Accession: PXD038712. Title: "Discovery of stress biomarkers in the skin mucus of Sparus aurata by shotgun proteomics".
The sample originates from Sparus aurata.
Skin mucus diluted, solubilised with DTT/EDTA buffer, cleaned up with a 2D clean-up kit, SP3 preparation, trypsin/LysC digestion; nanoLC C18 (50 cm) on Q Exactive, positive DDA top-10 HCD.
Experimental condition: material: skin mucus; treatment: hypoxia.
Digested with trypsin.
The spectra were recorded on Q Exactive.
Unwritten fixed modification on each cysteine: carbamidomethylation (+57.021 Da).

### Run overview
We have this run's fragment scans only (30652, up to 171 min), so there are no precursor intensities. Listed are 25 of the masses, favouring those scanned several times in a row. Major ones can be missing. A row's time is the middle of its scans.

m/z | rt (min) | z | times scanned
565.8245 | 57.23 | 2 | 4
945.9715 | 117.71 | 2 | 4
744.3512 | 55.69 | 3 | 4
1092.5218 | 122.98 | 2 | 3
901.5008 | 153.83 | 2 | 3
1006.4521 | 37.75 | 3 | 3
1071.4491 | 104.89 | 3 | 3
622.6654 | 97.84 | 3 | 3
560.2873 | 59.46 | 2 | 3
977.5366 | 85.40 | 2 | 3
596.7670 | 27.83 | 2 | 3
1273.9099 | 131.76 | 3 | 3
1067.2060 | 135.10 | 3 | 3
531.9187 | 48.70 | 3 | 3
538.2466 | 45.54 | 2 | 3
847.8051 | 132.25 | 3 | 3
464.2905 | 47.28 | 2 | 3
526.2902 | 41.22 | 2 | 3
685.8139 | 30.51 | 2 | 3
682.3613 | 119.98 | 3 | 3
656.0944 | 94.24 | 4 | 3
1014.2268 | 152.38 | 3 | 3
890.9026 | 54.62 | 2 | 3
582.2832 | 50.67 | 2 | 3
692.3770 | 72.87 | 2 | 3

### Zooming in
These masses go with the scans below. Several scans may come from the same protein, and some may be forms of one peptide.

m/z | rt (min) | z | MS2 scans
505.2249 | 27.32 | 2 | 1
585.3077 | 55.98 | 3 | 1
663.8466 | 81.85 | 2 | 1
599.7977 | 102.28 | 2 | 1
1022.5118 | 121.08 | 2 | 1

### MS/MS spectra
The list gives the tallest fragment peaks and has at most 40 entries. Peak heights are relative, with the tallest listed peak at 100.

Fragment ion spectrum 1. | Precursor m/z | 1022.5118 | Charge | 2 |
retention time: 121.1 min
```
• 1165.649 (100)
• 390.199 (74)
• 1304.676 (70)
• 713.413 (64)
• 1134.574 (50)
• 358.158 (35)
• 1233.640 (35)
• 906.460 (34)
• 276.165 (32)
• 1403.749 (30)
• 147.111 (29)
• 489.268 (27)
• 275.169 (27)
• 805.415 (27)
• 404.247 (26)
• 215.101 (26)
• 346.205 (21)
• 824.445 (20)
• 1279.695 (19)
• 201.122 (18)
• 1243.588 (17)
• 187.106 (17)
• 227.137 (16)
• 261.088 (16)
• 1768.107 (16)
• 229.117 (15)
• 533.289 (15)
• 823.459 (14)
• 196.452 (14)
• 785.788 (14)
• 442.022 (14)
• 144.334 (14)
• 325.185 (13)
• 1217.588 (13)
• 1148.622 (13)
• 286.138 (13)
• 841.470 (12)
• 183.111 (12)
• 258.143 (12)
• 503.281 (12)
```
Peptide matches:
1. LDEMEFNPVQQPLLNEK - 0.90
Assigned peaks:
* 147.111 = y_1
* 201.122 = a_2
* 229.117 = b_2
* 258.143 = y_2-H2O
* 261.088 = int(EM)
* 325.185 = int(PVQ)
* 358.158 = b_3
* 390.199 = y_3
* 503.281 = y_4
* 713.413 = y_6
* 823.459 = y_7-H2O
* 824.445 = y_7-NH3
* 841.470 = y_7
* 1148.622 = y_10-NH3
* 1165.649 = y_10
* 1279.695 = y_11

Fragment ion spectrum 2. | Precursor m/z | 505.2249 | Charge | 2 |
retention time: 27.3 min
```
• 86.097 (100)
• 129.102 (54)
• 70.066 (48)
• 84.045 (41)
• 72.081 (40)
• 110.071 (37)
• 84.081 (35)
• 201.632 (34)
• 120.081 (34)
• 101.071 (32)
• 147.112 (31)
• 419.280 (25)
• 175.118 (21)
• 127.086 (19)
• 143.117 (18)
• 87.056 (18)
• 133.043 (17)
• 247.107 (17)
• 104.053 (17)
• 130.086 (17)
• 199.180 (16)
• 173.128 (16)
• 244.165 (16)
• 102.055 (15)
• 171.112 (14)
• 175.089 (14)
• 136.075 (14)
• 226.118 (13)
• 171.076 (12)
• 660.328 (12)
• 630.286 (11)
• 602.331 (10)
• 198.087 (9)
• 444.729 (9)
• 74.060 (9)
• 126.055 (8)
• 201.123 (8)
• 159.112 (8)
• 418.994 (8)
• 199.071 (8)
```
Peptide matches:
1. AMM(ox)LDQER - 0.80
2. AM(ox)MLDQER - 0.10
The peaks do not settle the modification site.
Assigned peaks for the first candidate:
* 84.045 = imm. E-H2O
* 86.097 = imm. L/I
* 101.071 = imm. Q
* 102.055 = imm. E
* 104.053 = imm. M
* 175.089 = a_2
* 175.118 = y_1
* 660.328 = y_5

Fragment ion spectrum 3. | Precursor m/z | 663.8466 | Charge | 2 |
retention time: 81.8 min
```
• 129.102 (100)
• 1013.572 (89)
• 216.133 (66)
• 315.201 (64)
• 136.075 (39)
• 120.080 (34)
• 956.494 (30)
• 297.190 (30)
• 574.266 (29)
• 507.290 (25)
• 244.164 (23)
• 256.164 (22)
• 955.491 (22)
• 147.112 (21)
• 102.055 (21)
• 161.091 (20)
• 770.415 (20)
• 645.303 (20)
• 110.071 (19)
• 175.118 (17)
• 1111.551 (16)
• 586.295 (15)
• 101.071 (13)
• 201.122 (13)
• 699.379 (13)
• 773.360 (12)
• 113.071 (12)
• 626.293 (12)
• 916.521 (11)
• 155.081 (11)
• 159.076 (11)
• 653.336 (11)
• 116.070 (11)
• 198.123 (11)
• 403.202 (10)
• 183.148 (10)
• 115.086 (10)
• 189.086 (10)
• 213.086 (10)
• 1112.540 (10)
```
Peptide matches:
1. KSPDFVFYAPR - 0.90
Assigned peaks:
* 120.080 = imm. F
* 136.075 = imm. Y
* 175.118 = y_1
* 198.123 = b_2-H2O
* 216.133 = b_2
* 653.336 = y_5
* 1111.551 = y_9

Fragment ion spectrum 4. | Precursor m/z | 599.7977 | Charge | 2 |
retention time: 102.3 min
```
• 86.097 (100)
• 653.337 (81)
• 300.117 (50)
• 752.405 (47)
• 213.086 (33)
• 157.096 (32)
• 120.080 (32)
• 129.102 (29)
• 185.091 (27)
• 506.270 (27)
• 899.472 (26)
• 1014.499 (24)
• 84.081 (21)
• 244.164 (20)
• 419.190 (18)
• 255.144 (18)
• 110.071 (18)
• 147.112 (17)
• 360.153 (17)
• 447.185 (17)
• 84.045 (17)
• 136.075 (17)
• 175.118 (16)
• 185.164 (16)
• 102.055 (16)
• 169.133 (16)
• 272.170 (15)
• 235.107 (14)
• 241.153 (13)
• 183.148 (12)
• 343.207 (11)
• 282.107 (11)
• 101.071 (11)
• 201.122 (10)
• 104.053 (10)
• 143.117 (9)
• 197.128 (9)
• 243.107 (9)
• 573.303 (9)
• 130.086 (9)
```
Peptide matches:
1. SPDFVFYAPR - 0.99
Assigned peaks:
* 120.080 = imm. F
* 136.075 = imm. Y
* 157.096 = a_2
* 175.118 = y_1
* 185.091 = b_2
* 213.086 = int(PD)
* 235.107 = int(YA)
* 255.144 = y_2-NH3
* 272.170 = y_2
* 282.107 = b_3-H2O
* 300.117 = b_3
* 343.207 = y_3
* 360.153 = int(PDF)
* 419.190 = a_4
* 447.185 = b_4
* 506.270 = y_4
* 653.337 = y_5
* 752.405 = y_6
* 899.472 = y_7
* 1014.499 = y_8

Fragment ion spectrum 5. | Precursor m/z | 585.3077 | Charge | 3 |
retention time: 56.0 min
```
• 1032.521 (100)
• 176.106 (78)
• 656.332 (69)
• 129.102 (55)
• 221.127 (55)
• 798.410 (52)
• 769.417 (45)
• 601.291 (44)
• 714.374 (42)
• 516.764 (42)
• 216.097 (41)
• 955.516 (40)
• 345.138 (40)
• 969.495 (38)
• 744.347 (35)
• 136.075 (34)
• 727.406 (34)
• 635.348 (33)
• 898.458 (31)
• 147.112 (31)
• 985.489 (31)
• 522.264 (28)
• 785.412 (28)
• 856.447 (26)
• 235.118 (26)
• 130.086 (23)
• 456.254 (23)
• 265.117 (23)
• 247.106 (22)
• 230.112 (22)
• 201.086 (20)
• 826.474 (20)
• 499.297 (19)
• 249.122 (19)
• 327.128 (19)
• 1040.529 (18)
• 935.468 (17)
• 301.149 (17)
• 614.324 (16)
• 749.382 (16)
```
Peptide matches:
1. KSQEQLAAELAEHTAK - 0.99
Assigned peaks:
* 129.102 = y_1-H2O
* 130.086 = y_1-NH3
* 147.112 = y_1
* 301.149 = b_5 2+
* 456.254 = y_4
* 601.291 = b_5
* 656.332 = y_6
* 714.374 = b_6
* 769.417 = y_7
* 785.412 = b_7
* 856.447 = b_8
* 898.458 = y_8
* 969.495 = y_9
* 985.489 = b_9
* 1040.529 = y_10
Likely also present: SQEVLDINPR, 2+, precursor 585.81. Ions: b_2 216.097, b_3 345.138, y_4 499.297, y_5 614.324, y_6 727.406, y_7 826.474, y_8 955.516

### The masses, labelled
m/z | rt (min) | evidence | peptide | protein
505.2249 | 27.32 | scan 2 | AMM(ox)LDQER (site uncertain) | EZR
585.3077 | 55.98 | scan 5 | KSQEQLAAELAEHTAK | EZR
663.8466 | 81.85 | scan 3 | KSPDFVFYAPR | EZR
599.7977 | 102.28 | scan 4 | SPDFVFYAPR | EZR
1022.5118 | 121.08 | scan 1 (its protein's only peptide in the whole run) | LDEMEFNPVQQPLLNEK | Wbp11/ELF5/Saf1 N-terminal domain-containing protein (A0A671UJW2) (rests on one peptide)

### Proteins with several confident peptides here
- Scans 2, 3, 4 and 5: 4 peptides of Ezrin b (EZR, A0A671VIE1). These scans cover residues 336-346, 445-452 and 485-500 of its 658 residues.